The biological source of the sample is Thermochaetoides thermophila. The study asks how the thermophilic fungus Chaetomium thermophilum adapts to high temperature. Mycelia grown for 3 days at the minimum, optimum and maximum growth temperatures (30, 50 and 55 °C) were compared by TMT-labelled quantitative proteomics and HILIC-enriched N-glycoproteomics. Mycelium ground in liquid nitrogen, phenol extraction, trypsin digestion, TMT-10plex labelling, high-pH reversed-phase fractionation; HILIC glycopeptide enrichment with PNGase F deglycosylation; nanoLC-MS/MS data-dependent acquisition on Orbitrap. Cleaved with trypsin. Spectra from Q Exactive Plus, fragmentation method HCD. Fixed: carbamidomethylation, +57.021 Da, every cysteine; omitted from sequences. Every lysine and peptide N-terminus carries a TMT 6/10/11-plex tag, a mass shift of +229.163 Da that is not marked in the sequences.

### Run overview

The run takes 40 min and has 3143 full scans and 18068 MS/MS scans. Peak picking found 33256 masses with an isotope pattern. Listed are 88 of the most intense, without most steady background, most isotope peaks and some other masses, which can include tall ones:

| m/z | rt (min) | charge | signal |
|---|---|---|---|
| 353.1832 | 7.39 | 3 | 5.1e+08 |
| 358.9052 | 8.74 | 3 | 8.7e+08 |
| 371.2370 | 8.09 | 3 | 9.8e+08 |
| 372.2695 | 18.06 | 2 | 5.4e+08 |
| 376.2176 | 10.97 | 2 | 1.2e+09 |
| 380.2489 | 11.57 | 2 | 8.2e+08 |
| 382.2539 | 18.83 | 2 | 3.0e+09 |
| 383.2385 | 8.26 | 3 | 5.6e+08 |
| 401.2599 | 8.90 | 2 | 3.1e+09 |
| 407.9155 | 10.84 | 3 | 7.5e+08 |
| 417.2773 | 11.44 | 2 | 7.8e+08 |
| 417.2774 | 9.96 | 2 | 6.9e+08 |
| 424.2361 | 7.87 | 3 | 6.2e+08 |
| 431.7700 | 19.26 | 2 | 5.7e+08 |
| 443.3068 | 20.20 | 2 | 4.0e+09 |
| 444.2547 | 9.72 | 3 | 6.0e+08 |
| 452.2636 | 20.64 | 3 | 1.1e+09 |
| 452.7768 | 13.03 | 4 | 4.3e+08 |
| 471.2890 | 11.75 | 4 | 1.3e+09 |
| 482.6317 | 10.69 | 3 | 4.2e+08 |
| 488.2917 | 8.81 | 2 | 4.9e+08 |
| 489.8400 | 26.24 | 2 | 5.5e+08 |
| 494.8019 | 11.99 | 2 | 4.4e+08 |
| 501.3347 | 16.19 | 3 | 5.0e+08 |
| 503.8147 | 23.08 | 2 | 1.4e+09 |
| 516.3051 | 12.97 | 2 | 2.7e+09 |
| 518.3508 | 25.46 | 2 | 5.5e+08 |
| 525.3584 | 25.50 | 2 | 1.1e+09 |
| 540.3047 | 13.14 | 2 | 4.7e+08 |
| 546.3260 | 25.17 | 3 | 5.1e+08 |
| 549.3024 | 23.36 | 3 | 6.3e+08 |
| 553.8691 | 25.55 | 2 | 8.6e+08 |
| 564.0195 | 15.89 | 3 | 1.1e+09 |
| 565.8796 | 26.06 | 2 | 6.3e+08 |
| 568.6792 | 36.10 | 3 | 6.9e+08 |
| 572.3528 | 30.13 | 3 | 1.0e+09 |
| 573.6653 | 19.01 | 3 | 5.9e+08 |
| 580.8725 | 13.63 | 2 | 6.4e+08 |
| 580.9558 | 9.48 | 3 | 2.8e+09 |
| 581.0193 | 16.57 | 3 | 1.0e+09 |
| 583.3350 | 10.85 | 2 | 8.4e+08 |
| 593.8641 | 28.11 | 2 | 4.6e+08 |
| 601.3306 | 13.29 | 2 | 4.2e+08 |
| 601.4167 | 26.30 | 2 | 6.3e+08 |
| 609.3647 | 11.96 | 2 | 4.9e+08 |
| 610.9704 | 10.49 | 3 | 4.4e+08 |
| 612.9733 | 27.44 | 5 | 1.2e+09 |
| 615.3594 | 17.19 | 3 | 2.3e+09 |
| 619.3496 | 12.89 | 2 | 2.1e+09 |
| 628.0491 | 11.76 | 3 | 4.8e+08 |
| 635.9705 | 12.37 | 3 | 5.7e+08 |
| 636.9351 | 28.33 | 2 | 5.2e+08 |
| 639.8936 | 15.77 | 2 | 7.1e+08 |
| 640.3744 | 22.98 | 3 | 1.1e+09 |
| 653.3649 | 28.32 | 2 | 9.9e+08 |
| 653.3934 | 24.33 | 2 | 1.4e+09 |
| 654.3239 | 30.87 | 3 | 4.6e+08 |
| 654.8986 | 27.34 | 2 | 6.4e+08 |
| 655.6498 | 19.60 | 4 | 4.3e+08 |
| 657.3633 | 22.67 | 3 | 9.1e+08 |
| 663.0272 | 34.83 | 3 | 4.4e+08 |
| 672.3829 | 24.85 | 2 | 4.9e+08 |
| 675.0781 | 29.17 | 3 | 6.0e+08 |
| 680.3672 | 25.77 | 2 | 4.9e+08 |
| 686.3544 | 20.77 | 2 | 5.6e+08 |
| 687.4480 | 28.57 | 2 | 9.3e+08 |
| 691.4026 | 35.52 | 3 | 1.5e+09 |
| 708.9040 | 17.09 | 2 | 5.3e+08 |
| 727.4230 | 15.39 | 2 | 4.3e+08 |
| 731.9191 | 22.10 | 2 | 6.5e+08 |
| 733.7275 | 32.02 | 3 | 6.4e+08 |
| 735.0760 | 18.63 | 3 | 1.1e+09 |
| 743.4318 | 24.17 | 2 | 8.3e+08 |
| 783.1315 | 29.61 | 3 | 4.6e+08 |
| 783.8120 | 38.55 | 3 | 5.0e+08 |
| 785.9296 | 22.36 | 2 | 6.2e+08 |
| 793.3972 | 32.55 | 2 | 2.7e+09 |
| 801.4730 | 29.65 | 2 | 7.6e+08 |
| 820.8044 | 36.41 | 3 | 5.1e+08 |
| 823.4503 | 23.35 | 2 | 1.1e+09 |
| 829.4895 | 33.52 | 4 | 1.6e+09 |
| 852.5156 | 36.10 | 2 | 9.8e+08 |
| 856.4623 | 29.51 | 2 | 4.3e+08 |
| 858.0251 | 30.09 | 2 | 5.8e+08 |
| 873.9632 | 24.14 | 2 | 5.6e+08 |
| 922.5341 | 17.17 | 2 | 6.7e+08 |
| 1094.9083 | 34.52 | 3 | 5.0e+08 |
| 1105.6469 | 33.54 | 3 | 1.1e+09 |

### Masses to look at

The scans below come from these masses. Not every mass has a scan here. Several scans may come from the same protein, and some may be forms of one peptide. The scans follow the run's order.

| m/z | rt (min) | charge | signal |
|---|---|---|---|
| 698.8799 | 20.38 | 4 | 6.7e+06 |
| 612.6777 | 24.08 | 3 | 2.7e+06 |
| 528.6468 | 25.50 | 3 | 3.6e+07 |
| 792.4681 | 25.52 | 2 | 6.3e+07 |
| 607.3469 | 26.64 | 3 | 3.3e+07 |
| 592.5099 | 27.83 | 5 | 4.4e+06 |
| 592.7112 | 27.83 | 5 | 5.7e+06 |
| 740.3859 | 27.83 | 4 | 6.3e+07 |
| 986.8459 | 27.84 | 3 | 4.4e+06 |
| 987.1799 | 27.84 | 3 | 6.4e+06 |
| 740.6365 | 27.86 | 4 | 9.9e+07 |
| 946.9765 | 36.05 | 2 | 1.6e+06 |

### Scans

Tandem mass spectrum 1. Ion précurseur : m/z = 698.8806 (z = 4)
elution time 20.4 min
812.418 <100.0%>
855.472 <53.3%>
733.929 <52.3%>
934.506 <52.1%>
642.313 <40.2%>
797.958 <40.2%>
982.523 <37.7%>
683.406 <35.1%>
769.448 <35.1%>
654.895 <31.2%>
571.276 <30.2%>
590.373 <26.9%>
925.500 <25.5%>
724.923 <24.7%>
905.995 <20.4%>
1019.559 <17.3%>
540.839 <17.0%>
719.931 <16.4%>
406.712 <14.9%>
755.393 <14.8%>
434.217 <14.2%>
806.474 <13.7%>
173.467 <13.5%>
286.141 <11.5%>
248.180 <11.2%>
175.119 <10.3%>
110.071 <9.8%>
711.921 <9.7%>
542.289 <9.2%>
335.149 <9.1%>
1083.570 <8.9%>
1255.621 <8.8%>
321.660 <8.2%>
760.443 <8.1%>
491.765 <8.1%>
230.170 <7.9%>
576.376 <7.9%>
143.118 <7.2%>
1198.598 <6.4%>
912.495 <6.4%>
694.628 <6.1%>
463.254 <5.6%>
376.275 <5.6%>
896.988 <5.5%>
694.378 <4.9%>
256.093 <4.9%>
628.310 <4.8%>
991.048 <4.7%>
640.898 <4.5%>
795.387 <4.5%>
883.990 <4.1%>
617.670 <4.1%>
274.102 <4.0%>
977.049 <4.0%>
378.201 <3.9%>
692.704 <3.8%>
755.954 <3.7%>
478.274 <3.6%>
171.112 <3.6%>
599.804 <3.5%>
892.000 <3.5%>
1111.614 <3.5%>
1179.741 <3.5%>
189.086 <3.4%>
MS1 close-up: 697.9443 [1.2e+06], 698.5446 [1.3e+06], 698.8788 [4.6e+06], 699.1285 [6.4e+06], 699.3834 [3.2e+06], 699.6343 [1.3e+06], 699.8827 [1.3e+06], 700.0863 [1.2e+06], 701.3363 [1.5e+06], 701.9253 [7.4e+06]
Suggested sequence: GLLRPGGTVVEGTAGN[+0.9840]TGIGLAHVCR, 0.99
From: Cysteine synthase 1 (CTHT_0069910, G0SHG2, Chaetomium thermophilum)
Labelled peaks: [(110.071, "imm. H"), (143.118, "int GI-CO"), (171.112, "int GI"), (175.119, "y1"), (230.170, "cleaved tag"), (256.093, "int GN[+0.9840]T-H2O"), (274.102, "int GN[+0.9840]T"), (286.141, "y4^2"), (321.660, "y5^2"), (335.149, "y2"), (378.201, "y6^2"), (406.712, "y7^2"), (434.217, "y3"), (463.254, "y8^2"), (491.765, "y9^2"), (540.839, "b9^2"), (542.289, "y10^2"), (571.276, "y4"), (590.373, "b10^2"), (599.804, "y11^2"), (628.310, "y12^2"), (642.313, "y5"), (654.895, "b11^2"), (683.406, "b12^2"), (694.378, "p-H2O^4"), (694.628, "p-NH3^4"), (724.923, "b13-H2O^2"), (733.929, "b13^2"), (755.393, "y6"), (760.443, "b14-H2O^2"), (769.448, "b14^2"), (795.387, "y7-NH3"), (797.958, "b15^2"), (812.418, "y7"), (855.472, "b16^2"), (896.988, "b17-H2O^2"), (905.995, "b17^2"), (925.500, "y8"), (934.506, "b18^2"), (982.523, "y9"), (991.048, "b19^2"), (1019.559, "b20^2"), (1083.570, "y10"), (1111.614, "b22^2"), (1179.741, "b10"), (1198.598, "y11"), (1255.621, "y12")]

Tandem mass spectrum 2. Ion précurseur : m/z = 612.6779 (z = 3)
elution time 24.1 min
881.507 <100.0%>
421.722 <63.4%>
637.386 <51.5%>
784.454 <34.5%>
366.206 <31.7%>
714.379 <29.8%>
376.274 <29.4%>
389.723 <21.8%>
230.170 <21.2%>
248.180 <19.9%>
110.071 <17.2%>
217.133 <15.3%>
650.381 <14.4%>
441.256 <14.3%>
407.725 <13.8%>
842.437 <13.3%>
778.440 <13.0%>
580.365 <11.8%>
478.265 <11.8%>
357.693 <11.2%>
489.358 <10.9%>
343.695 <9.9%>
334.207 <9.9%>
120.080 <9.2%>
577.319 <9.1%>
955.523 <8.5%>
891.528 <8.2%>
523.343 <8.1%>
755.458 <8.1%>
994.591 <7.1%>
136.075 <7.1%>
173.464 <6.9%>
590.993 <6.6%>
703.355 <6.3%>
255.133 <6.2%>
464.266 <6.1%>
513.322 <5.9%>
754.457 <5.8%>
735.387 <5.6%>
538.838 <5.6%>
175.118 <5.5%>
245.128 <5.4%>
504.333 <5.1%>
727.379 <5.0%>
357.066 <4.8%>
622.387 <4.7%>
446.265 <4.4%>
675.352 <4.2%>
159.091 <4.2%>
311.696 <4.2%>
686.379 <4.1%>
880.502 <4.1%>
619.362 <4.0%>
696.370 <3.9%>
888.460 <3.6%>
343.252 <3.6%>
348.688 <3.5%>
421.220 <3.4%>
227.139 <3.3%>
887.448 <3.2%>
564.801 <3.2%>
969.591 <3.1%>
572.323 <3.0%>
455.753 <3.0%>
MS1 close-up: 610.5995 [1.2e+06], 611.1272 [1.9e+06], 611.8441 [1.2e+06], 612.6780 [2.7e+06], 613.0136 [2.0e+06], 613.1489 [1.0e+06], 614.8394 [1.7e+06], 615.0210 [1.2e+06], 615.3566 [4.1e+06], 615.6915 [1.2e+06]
Suggested sequence: M[+15.9949]LSHQLPFGGFK, 0.99
From: aldehyde dehydrogenase (NAD(+)) (CTHT_0006570, G0RYG1, Chaetomium thermophilum)
Labelled peaks: [(110.071, "imm. H"), (120.080, "imm. F"), (217.133, "int PF-CO"), (230.170, "cleaved tag"), (245.128, "int PF"), (348.688, "b4-H2O^2"), (357.693, "b4^2"), (376.274, "y1"), (421.722, "b5^2"), (441.256, "y6^2"), (478.265, "b6^2"), (513.322, "b3-CH4SO"), (523.343, "y2"), (577.319, "b3"), (580.365, "y3"), (637.386, "y4"), (650.381, "b4-CH4SO"), (686.379, "a4"), (696.370, "b4-H2O"), (714.379, "b4"), (778.440, "b5-CH4SO"), (784.454, "y5"), (842.437, "b5"), (881.507, "y6"), (891.528, "b6-CH4SO"), (955.523, "b6"), (994.591, "y7")]

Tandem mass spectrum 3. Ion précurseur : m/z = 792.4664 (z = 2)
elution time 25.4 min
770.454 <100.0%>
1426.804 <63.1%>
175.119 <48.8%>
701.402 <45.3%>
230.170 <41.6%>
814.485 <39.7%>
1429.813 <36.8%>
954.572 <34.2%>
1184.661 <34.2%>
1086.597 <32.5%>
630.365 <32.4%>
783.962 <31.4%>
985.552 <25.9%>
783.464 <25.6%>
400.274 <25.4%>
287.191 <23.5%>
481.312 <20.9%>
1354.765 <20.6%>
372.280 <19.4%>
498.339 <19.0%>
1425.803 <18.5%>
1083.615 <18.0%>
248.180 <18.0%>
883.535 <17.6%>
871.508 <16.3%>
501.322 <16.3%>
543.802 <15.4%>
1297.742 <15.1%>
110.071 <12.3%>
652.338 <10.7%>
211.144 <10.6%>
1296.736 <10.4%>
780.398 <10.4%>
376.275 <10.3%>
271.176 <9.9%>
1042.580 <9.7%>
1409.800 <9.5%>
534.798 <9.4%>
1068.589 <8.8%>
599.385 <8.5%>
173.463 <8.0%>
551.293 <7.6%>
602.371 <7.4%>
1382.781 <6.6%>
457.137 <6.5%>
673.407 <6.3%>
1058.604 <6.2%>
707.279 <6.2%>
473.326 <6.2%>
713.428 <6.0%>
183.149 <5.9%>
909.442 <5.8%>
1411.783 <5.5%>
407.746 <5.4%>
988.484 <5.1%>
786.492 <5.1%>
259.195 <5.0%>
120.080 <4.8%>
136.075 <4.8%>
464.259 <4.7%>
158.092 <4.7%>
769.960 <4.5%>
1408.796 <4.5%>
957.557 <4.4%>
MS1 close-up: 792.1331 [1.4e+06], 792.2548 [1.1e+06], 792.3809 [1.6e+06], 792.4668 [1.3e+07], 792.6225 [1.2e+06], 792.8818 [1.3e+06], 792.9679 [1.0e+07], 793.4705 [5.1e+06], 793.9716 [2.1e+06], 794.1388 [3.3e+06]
Suggested sequence: GLTEAIGNTPLIR, 0.99
From: Cysteine synthase 1 (CTHT_0069910, G0SHG2, Chaetomium thermophilum)
Labelled peaks: [(158.092, "y1-NH3"), (175.119, "y1"), (183.149, "int PL-CO"), (211.144, "int PL"), (230.170, "cleaved tag"), (259.195, "a1"), (271.176, "y2-NH3"), (287.191, "b1"), (372.280, "a2"), (400.274, "b2"), (473.326, "a3"), (481.312, "y4-NH3"), (498.339, "y4"), (501.322, "b3"), (599.385, "y5"), (602.371, "a4"), (630.365, "b4"), (673.407, "a5"), (701.402, "b5"), (713.428, "y6"), (770.454, "y7"), (783.464, "p-H2O^2"), (783.962, "p-NH3^2"), (786.492, "a6"), (814.485, "b6"), (871.508, "b7"), (883.535, "y8"), (954.572, "y9"), (957.557, "a8"), (985.552, "b8"), (1058.604, "a9"), (1068.589, "b9-H2O"), (1083.615, "y10"), (1086.597, "b9"), (1184.661, "y11"), (1296.736, "b11"), (1297.742, "y12")]

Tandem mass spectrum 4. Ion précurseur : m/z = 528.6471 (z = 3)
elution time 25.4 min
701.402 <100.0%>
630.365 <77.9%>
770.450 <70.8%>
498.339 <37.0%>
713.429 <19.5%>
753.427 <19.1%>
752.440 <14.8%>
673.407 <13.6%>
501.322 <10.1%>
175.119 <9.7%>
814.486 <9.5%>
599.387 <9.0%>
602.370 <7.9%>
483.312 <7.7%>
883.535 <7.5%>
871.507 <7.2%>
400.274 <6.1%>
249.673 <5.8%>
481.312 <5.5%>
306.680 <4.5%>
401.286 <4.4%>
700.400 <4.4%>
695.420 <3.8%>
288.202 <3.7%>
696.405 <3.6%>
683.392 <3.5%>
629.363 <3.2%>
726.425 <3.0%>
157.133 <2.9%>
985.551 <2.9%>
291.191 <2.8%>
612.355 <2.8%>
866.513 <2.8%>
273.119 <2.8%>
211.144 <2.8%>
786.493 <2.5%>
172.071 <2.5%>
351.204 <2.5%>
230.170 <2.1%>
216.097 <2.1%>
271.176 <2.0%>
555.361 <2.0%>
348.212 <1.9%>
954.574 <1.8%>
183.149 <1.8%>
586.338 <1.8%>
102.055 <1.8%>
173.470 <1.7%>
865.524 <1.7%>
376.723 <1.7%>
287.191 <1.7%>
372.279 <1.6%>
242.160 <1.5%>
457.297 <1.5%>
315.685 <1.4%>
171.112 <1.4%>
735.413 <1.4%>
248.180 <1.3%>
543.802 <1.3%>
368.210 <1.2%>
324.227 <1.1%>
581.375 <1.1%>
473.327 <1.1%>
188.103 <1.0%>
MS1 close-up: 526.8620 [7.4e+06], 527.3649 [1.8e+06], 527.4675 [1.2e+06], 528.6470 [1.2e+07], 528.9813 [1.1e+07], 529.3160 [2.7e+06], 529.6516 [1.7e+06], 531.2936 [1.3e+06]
Same neutral mass as scan 3, in a different charge state and at about the same time. The peaks in common include that scan's b8, y1, y4, y5, y6, y7, y8 and y9.
Suggested sequence: GLTEAIGNTPLIR, 0.99
From: Cysteine synthase 1 (CTHT_0069910, G0SHG2, Chaetomium thermophilum)
Labelled peaks: [(102.055, "imm. E"), (171.112, "int IG"), (172.071, "int GN"), (175.119, "y1"), (183.149, "int PL-CO"), (188.103, "int NT-CO"), (211.144, "int PL"), (216.097, "int NT"), (230.170, "cleaved tag"), (249.673, "y4^2"), (271.176, "y2-NH3"), (273.119, "int GNT"), (287.191, "b1"), (288.202, "y2"), (291.191, "y5-H2O^2"), (324.227, "int PLI"), (348.212, "y6-H2O^2"), (372.279, "a2"), (376.723, "y7-H2O^2"), (400.274, "b2"), (401.286, "y3"), (473.327, "a3"), (481.312, "y4-NH3"), (483.312, "b3-H2O"), (498.339, "y4"), (501.322, "b3"), (581.375, "y5-H2O"), (599.387, "y5"), (602.370, "a4"), (612.355, "b4-H2O"), (630.365, "b4"), (673.407, "a5"), (683.392, "b5-H2O"), (695.420, "y6-H2O"), (696.405, "y6-NH3"), (701.402, "b5"), (713.429, "y6"), (752.440, "y7-H2O"), (753.427, "y7-NH3"), (770.450, "y7"), (786.493, "a6"), (814.486, "b6"), (865.524, "y8-H2O"), (866.513, "y8-NH3"), (871.507, "b7"), (883.535, "y8"), (954.574, "y9"), (985.551, "b8")]

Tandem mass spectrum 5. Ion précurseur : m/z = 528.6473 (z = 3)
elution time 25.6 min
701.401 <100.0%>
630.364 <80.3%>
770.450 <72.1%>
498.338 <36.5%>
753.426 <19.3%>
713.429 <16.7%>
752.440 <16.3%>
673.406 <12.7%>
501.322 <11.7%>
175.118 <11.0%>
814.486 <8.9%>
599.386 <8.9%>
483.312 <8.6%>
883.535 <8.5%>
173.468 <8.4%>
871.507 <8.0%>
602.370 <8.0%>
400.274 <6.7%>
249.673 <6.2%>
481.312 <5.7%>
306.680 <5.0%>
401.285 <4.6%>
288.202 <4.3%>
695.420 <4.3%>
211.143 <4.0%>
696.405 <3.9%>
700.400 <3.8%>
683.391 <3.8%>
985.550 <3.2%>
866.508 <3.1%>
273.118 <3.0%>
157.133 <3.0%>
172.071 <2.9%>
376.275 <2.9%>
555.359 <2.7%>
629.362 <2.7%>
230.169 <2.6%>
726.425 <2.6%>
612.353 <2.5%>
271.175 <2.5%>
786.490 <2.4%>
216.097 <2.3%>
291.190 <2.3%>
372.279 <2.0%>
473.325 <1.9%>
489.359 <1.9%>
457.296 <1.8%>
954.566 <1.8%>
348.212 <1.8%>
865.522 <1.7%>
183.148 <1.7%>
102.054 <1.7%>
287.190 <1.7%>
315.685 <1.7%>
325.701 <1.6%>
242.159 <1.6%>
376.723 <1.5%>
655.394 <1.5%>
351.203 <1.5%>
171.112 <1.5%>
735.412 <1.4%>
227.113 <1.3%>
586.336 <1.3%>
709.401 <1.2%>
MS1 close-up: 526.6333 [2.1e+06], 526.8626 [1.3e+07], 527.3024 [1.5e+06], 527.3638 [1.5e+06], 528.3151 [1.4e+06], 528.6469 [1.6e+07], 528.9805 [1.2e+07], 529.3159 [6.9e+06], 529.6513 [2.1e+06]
The same precursor as scan 4 and at about the same time. Shared peaks include scan 4's y3, y4, y4^2, y5, y6, y7, y8 and y9.
Suggested sequence: GLTEAIGNTPLIR, 0.99
From: Cysteine synthase 1 (CTHT_0069910, G0SHG2, Chaetomium thermophilum)
Labelled peaks: [(102.054, "imm. E"), (171.112, "int IG"), (172.071, "int GN"), (175.118, "y1"), (183.148, "int PL-CO"), (211.143, "int PL"), (216.097, "int NT"), (230.169, "cleaved tag"), (249.673, "y4^2"), (271.175, "y2-NH3"), (273.118, "int GNT"), (287.190, "b1"), (288.202, "y2"), (291.190, "y5-H2O^2"), (348.212, "y6-H2O^2"), (372.279, "a2"), (376.723, "y7-H2O^2"), (400.274, "b2"), (401.285, "y3"), (473.325, "a3"), (481.312, "y4-NH3"), (483.312, "b3-H2O"), (498.338, "y4"), (501.322, "b3"), (599.386, "y5"), (602.370, "a4"), (612.353, "b4-H2O"), (630.364, "b4"), (673.406, "a5"), (683.391, "b5-H2O"), (695.420, "y6-H2O"), (696.405, "y6-NH3"), (701.401, "b5"), (713.429, "y6"), (752.440, "y7-H2O"), (753.426, "y7-NH3"), (770.450, "y7"), (786.490, "a6"), (814.486, "b6"), (865.522, "y8-H2O"), (866.508, "y8-NH3"), (871.507, "b7"), (883.535, "y8"), (954.566, "y9"), (985.550, "b8")]

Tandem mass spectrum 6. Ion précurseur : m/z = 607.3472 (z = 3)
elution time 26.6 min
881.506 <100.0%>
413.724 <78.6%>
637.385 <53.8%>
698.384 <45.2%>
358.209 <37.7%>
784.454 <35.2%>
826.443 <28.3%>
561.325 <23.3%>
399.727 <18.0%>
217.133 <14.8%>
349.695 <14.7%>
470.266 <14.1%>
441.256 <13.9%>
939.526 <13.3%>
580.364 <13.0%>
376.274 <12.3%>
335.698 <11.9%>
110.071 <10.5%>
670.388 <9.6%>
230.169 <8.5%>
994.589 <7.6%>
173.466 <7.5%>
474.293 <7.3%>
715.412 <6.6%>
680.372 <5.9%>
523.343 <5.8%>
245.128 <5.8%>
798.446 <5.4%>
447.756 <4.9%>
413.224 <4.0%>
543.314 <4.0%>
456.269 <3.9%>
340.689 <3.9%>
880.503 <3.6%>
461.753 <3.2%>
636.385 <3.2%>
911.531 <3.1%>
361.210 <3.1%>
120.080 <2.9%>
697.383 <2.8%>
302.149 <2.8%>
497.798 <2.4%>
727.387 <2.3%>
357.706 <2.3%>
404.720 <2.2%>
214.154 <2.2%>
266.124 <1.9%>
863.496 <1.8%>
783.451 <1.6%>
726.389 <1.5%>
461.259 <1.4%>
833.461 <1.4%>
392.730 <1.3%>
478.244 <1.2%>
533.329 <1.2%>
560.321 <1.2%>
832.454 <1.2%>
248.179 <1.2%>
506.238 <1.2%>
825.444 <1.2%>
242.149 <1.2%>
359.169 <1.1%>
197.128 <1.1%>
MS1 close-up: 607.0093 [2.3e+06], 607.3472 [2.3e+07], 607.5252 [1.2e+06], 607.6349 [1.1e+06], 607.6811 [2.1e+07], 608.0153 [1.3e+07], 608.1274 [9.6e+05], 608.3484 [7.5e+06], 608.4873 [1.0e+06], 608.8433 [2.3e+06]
Against scan 2, this peptide measures about 15.99 Da lighter. The peaks in common include scan 2's y1, y2, y3, y4, y5, y6, y6^2 and y7. Moved by the same mass, divided by the ion's charge: scan 2's b3 to 561.325, b4 to 698.384, b4^2 to 349.695, b5 to 826.443, b5^2 to 413.724.
Suggested sequence: MLSHQLPFGGFK, 0.99
From: aldehyde dehydrogenase (NAD(+)) (CTHT_0006570, G0RYG1, Chaetomium thermophilum)
Labelled peaks: [(110.071, "imm. H"), (120.080, "imm. F"), (214.154, "int QL-CO"), (217.133, "int PF-CO"), (230.169, "cleaved tag"), (242.149, "int QL"), (245.128, "int PF"), (266.124, "int HQ"), (302.149, "int PFG"), (340.689, "b4-H2O^2"), (349.695, "b4^2"), (358.209, "int LPF"), (359.169, "int PFGG"), (361.210, "b1"), (376.274, "y1"), (392.730, "y5^2"), (404.720, "b5-H2O^2"), (413.724, "b5^2"), (441.256, "y6^2"), (461.259, "b6-H2O^2"), (461.753, "b6-NH3^2"), (470.266, "b6^2"), (474.293, "b2"), (497.798, "y7^2"), (506.238, "int PFGGF"), (523.343, "y2"), (533.329, "a3"), (543.314, "b3-H2O"), (561.325, "b3"), (580.364, "y3"), (637.385, "y4"), (670.388, "a4"), (680.372, "b4-H2O"), (698.384, "b4"), (784.454, "y5"), (798.446, "a5"), (826.443, "b5"), (881.506, "y6"), (911.531, "a6"), (939.526, "b6"), (994.589, "y7")]

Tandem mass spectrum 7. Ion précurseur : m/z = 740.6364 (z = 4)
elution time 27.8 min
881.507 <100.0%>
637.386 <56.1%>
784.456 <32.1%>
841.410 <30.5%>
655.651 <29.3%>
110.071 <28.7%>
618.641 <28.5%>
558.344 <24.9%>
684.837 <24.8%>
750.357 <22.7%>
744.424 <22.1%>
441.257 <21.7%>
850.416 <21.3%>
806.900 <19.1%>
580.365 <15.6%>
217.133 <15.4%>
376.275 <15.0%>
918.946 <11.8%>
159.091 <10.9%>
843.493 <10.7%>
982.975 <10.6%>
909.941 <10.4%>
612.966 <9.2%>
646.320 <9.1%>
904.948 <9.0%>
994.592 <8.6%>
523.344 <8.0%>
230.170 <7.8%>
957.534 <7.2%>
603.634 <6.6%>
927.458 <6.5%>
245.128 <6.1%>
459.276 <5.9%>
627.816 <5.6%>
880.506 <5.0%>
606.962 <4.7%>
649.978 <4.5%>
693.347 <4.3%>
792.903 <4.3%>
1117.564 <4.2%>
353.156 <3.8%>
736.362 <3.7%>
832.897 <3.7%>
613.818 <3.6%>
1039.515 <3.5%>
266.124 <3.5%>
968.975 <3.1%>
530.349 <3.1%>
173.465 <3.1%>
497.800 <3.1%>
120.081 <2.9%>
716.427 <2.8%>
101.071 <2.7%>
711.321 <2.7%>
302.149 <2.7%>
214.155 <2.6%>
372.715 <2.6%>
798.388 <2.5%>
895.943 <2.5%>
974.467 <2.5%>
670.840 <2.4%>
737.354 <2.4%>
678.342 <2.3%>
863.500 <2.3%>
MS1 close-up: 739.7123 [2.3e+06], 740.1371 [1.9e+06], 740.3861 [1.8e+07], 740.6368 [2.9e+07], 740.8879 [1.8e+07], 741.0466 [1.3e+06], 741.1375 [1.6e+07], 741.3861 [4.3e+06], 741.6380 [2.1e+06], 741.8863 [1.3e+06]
Suggested sequence: AGTVWVNCHNMLSHQLPFGGFK picked at isotope +1, 0.99
From: aldehyde dehydrogenase (NAD(+)) (CTHT_0006570, G0RYG1, Chaetomium thermophilum)
Labelled peaks: [(101.071, "imm. Q"), (110.071, "imm. H"), (120.081, "imm. F"), (159.091, "imm. W"), (217.133, "int PF-CO"), (230.170, "cleaved tag"), (245.128, "int PF"), (266.124, "int HQ"), (302.149, "int PFG"), (353.156, "int SHQ"), (376.275, "y1"), (441.257, "y6^2"), (459.276, "b3"), (497.800, "y7^2"), (523.344, "y2"), (530.349, "a4"), (558.344, "b4"), (580.365, "y3"), (612.966, "b14^3"), (627.816, "b9^2"), (637.386, "y4"), (655.651, "b15^3"), (684.837, "b10^2"), (693.347, "b16^3"), (716.427, "a5"), (744.424, "b5"), (750.357, "b11^2"), (784.456, "y5"), (798.388, "b12-NH3^2"), (806.900, "b12^2"), (841.410, "b13-H2O^2"), (843.493, "b6"), (850.416, "b13^2"), (881.507, "y6"), (909.941, "b14-H2O^2"), (918.946, "b14^2"), (957.534, "b7"), (974.467, "b15-NH3^2"), (982.975, "b15^2"), (994.592, "y7"), (1039.515, "b16^2"), (1117.564, "b8")]

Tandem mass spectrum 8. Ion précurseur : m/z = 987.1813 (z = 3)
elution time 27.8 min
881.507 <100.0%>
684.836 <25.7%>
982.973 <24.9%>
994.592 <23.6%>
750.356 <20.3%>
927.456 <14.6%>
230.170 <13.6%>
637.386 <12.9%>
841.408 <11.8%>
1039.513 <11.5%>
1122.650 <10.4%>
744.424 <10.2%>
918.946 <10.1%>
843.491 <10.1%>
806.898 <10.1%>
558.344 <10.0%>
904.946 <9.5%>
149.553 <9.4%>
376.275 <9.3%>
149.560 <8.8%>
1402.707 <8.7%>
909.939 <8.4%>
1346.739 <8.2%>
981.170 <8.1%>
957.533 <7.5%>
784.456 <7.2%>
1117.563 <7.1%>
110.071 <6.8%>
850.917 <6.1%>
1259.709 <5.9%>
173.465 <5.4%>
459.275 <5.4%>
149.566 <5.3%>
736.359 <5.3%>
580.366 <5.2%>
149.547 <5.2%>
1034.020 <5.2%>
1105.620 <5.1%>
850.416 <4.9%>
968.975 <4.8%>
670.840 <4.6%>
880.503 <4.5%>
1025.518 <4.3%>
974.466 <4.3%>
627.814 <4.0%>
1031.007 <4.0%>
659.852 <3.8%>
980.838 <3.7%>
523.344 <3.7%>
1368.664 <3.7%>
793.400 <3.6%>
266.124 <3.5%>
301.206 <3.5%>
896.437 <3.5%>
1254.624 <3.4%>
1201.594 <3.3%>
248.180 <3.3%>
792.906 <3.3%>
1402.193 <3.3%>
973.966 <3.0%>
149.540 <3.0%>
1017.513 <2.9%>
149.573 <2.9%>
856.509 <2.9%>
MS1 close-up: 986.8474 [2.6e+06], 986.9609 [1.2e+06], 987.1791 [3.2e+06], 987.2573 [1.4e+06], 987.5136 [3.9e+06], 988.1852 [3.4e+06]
Suggested sequence: AGTVWVNCHNMLSHQLPFGGFK picked at isotope +1, 0.99
From: aldehyde dehydrogenase (NAD(+)) (CTHT_0006570, G0RYG1, Chaetomium thermophilum)
Labelled peaks: [(110.071, "imm. H"), (230.170, "cleaved tag"), (266.124, "int HQ"), (301.206, "b1"), (376.275, "y1"), (459.275, "b3"), (523.344, "y2"), (558.344, "b4"), (580.366, "y3"), (627.814, "b9^2"), (637.386, "y4"), (684.836, "b10^2"), (744.424, "b5"), (750.356, "b11^2"), (784.456, "y5"), (806.898, "b12^2"), (841.408, "b13-H2O^2"), (843.491, "b6"), (850.416, "b13^2"), (850.917, "b13^2 13C"), (881.507, "y6"), (909.939, "b14-H2O^2"), (918.946, "b14^2"), (957.533, "b7"), (973.966, "b15-H2O^2"), (974.466, "b15-NH3^2"), (980.838, "p-H2O^3"), (981.170, "p-NH3^3"), (982.973, "b15^2"), (994.592, "y7"), (1031.007, "b16-NH3^2"), (1039.513, "b16^2"), (1105.620, "y8-NH3"), (1117.563, "b8"), (1122.650, "y8"), (1254.624, "b9"), (1259.709, "y9"), (1346.739, "y10"), (1368.664, "b10")]

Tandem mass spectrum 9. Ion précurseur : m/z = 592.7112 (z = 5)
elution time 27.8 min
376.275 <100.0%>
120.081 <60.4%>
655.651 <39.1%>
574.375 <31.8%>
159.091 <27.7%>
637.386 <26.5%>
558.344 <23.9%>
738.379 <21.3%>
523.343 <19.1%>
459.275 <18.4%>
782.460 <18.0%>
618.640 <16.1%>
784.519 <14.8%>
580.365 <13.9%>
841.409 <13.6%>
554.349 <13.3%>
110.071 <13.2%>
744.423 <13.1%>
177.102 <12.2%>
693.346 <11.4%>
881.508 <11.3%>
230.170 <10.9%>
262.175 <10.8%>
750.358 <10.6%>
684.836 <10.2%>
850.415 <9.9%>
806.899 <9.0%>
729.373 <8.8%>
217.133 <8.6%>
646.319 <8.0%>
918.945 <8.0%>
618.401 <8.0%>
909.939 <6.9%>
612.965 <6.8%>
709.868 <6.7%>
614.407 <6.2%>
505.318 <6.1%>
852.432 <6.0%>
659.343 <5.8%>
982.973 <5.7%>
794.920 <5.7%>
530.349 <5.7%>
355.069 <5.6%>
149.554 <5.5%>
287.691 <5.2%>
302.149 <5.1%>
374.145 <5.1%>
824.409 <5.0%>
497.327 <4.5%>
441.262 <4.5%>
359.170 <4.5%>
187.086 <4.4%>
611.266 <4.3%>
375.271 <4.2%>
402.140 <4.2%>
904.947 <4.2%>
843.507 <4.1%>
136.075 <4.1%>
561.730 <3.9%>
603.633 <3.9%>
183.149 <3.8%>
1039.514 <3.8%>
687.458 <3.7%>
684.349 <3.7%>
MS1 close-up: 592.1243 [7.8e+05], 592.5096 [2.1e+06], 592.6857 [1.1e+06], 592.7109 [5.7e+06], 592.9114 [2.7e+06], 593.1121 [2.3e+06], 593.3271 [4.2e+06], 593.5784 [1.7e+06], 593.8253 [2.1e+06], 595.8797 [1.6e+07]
Suggested sequence: AGTVWVNCHNMLSHQLPFGGFK picked at isotope +1, 0.99
From: aldehyde dehydrogenase (NAD(+)) (CTHT_0006570, G0RYG1, Chaetomium thermophilum)
Labelled peaks: [(110.071, "imm. H"), (120.081, "imm. F"), (159.091, "imm. W"), (230.170, "cleaved tag"), (262.175, "y2^2"), (302.149, "int PFG"), (359.170, "int PFGG"), (376.275, "y1"), (441.262, "y6^2"), (459.275, "b3"), (523.343, "y2"), (530.349, "a4"), (558.344, "b4"), (580.365, "y3"), (612.965, "b14^3"), (637.386, "y4"), (655.651, "b15^3"), (684.836, "b10^2"), (693.346, "b16^3"), (744.423, "b5"), (750.358, "b11^2"), (806.899, "b12^2"), (841.409, "b13-H2O^2"), (850.415, "b13^2"), (881.508, "y6"), (909.939, "b14-H2O^2"), (918.945, "b14^2"), (982.973, "b15^2"), (1039.514, "b16^2")]

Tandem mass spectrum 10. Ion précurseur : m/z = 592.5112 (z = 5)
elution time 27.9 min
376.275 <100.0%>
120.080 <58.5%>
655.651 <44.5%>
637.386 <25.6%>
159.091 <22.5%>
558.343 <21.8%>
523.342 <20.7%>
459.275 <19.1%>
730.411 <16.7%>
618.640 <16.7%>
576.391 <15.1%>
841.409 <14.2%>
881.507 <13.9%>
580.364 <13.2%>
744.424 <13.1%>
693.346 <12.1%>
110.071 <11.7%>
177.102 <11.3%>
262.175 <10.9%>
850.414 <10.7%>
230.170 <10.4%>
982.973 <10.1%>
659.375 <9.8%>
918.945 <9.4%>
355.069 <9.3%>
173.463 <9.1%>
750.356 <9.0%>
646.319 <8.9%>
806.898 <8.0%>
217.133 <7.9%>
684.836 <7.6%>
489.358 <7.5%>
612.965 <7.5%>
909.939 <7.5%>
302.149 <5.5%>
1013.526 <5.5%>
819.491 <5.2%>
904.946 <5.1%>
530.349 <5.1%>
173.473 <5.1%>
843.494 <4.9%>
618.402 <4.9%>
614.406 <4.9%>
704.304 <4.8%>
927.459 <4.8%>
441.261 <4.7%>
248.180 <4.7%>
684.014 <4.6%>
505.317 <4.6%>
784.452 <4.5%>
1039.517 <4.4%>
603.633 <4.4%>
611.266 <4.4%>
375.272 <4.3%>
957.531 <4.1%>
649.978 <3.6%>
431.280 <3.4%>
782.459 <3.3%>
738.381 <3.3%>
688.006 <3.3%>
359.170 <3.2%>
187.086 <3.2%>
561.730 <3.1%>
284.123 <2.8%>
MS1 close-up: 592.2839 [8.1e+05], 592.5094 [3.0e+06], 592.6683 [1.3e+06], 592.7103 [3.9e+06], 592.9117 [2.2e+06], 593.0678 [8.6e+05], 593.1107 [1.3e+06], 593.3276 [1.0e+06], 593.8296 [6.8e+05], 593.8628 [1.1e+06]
Compared with scan 6, the neutral mass is about 1138.50 Da heavier. Recurring here: that scan's y1, y2, y3, y4, y5, y6 and y6^2. Moved by the same mass, divided by the ion's charge: that scan's b4^2 to 918.945 (b14^2 here), b5^2 to 982.973 (b15^2 here), b6^2 to 1039.517 (b16^2 here).
Suggested sequence: AGTVWVNCHNMLSHQLPFGGFK, 0.99
From: aldehyde dehydrogenase (NAD(+)) (CTHT_0006570, G0RYG1, Chaetomium thermophilum)
Labelled peaks: [(110.071, "imm. H"), (120.080, "imm. F"), (159.091, "imm. W"), (230.170, "cleaved tag"), (262.175, "y2^2"), (302.149, "int PFG"), (359.170, "int PFGG"), (376.275, "y1"), (431.280, "a3"), (441.261, "y6^2"), (459.275, "b3"), (523.342, "y2"), (530.349, "a4"), (558.343, "b4"), (580.364, "y3"), (612.965, "b14^3"), (637.386, "y4"), (655.651, "b15^3"), (684.836, "b10^2"), (693.346, "b16^3"), (730.411, "y11^2"), (744.424, "b5"), (750.356, "b11^2"), (784.452, "y5"), (806.898, "b12^2"), (841.409, "b13-H2O^2"), (843.494, "b6"), (850.414, "b13^2"), (881.507, "y6"), (909.939, "b14-H2O^2"), (918.945, "b14^2"), (957.531, "b7"), (982.973, "b15^2"), (1039.517, "b16^2")]

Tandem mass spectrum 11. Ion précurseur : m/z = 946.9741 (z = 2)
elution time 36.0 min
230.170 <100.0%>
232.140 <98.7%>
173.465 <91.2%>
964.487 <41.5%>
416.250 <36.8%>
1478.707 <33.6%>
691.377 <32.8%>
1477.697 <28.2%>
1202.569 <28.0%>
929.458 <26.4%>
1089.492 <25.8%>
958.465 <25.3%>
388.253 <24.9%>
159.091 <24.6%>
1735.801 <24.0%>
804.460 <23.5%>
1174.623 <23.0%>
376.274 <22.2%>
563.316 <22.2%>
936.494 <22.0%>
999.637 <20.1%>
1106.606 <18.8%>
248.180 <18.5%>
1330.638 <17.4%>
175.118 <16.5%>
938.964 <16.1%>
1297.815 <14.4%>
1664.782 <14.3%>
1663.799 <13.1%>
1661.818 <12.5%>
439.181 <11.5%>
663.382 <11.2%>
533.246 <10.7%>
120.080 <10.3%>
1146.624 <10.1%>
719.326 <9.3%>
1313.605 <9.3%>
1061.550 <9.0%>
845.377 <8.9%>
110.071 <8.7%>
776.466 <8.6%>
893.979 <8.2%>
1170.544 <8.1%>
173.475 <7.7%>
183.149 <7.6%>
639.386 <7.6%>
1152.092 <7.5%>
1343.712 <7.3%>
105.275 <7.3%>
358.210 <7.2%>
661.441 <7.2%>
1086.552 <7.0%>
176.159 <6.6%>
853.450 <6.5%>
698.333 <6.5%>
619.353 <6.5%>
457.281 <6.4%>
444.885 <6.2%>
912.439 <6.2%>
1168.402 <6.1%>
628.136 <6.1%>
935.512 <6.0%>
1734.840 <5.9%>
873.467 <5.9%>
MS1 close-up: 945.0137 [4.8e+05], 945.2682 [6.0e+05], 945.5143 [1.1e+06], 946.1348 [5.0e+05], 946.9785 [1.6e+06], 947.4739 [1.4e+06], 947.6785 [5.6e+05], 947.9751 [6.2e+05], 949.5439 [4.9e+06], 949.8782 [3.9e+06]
Suggested sequence: WFQLCPLWWDGR, 0.99
From: Mating factor A secretion protein STE6-like protein (CTHT_0039760, G0S4D2, Chaetomium thermophilum)
Labelled peaks: [(120.080, "imm. F"), (159.091, "imm. W"), (175.118, "y1"), (230.170, "cleaved tag"), (232.140, "y2"), (388.253, "a1"), (416.250, "b1"), (533.246, "y4"), (563.316, "b2"), (663.382, "a3"), (691.377, "b3"), (698.333, "int PLWWD"), (719.326, "y5"), (776.466, "a4"), (804.460, "b4"), (912.439, "y7-NH3"), (929.458, "y7"), (936.494, "a5"), (964.487, "b5"), (1061.550, "b6"), (1089.492, "y8"), (1146.624, "a7"), (1174.623, "b7"), (1202.569, "y9"), (1313.605, "y10-NH3"), (1330.638, "y10"), (1477.697, "y11"), (1478.707, "y11 13C"), (1661.818, "b10")]

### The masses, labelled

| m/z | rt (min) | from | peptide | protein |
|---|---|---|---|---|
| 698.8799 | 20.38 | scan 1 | GLLRPGGTVVEGTAGN[+0.9840]TGIGLAHVCR | Cysteine synthase 1 (G0SHG2) |
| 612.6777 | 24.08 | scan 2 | M[+15.9949]LSHQLPFGGFK | aldehyde dehydrogenase (NAD(+)) (G0RYG1) |
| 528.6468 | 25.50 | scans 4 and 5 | GLTEAIGNTPLIR | Cysteine synthase 1 (G0SHG2) |
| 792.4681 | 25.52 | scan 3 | GLTEAIGNTPLIR | Cysteine synthase 1 (G0SHG2) |
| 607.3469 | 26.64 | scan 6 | MLSHQLPFGGFK | aldehyde dehydrogenase (NAD(+)) (G0RYG1) |
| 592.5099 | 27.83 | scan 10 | AGTVWVNCHNMLSHQLPFGGFK | aldehyde dehydrogenase (NAD(+)) (G0RYG1) |
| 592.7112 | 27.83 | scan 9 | AGTVWVNCHNMLSHQLPFGGFK picked at isotope +1 | aldehyde dehydrogenase (NAD(+)) (G0RYG1) |
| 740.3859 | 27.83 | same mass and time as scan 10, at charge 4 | AGTVWVNCHNMLSHQLPFGGFK | aldehyde dehydrogenase (NAD(+)) (G0RYG1) |
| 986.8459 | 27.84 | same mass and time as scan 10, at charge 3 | AGTVWVNCHNMLSHQLPFGGFK | aldehyde dehydrogenase (NAD(+)) (G0RYG1) |
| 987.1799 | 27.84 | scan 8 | AGTVWVNCHNMLSHQLPFGGFK picked at isotope +1 | aldehyde dehydrogenase (NAD(+)) (G0RYG1) |
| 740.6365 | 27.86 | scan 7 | AGTVWVNCHNMLSHQLPFGGFK picked at isotope +1 | aldehyde dehydrogenase (NAD(+)) (G0RYG1) |
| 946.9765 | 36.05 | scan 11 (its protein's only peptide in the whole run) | WFQLCPLWWDGR | Mating factor A secretion protein STE6-like protein (G0S4D2) (rests on one peptide) |

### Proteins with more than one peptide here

- Scans 1, 3, 4 and 5: 2 peptides of Cysteine synthase 1 (CTHT_0069910, G0SHG2, Chaetomium thermophilum). These scans cover residues 40-52 and 93-118 of its 375 residues.
- Scans 2, 6, 7, 8, 9 and 10: 2 peptides of aldehyde dehydrogenase (NAD(+)) (CTHT_0006570, G0RYG1, Chaetomium thermophilum). These scans cover residues 538-559 of its 590 residues.